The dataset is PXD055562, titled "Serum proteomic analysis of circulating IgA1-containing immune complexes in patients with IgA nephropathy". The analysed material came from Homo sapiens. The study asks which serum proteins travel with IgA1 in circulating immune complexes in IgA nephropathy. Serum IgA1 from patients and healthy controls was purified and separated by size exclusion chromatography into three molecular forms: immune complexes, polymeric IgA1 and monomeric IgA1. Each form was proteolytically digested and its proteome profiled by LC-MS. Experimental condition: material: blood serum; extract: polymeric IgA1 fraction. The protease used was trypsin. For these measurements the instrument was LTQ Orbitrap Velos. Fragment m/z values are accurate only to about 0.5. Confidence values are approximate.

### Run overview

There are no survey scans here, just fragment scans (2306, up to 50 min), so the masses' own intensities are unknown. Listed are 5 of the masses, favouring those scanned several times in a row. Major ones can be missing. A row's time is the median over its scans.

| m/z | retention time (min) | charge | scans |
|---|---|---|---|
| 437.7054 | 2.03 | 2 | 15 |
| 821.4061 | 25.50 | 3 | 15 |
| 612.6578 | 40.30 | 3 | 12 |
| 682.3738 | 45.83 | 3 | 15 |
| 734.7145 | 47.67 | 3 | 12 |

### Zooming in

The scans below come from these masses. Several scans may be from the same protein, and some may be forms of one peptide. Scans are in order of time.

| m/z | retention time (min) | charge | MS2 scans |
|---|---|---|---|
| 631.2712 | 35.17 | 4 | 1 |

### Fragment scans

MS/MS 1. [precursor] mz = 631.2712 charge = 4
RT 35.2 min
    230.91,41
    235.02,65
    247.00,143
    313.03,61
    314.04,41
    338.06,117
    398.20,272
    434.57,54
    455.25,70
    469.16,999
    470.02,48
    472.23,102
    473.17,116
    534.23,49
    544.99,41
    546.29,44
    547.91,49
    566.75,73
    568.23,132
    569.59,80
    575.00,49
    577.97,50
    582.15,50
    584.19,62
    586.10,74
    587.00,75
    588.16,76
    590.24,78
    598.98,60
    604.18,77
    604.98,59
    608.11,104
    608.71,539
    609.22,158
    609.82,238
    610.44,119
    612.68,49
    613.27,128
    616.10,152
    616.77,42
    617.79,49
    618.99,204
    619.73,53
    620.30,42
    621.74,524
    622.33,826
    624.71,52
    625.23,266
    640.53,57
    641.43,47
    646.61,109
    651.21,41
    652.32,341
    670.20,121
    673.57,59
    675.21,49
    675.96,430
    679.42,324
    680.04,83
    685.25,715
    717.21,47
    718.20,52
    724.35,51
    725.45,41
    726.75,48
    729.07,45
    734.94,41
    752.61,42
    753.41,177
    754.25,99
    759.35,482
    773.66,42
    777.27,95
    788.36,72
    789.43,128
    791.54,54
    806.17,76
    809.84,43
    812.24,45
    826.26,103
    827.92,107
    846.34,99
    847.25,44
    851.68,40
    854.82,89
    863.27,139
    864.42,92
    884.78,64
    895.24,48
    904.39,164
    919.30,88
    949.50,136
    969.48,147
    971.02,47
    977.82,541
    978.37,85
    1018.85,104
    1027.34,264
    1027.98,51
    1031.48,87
Proposed peptide: FGFCPM[+15.9949]AAHEEICTTNEGVMYR (95%)
Protein: Fibronectin (FN1, P02751)
Identified fragments:
y2 338.06
y3 469.16
y4 568.23
y5 625.23
y8 969.48
y16^3 608.71
b4 455.25
b9 978.37
b11^2 618.99
b13^2 726.75
b14^2 777.27
b15^2 827.92
b17^2 949.50
b18^2 977.82
b19^2 1027.34
y3 13C 470.02

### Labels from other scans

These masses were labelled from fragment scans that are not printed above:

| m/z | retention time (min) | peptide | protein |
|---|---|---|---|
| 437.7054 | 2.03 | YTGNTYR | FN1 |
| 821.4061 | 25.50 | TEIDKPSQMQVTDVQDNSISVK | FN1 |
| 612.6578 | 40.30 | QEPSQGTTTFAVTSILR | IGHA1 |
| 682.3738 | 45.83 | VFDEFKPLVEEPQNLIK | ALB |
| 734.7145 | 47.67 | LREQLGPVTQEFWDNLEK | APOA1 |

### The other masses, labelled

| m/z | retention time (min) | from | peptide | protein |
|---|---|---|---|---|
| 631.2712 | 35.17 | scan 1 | FGFCPM[+15.9949]AAHEEICTTNEGVMYR | FN1 |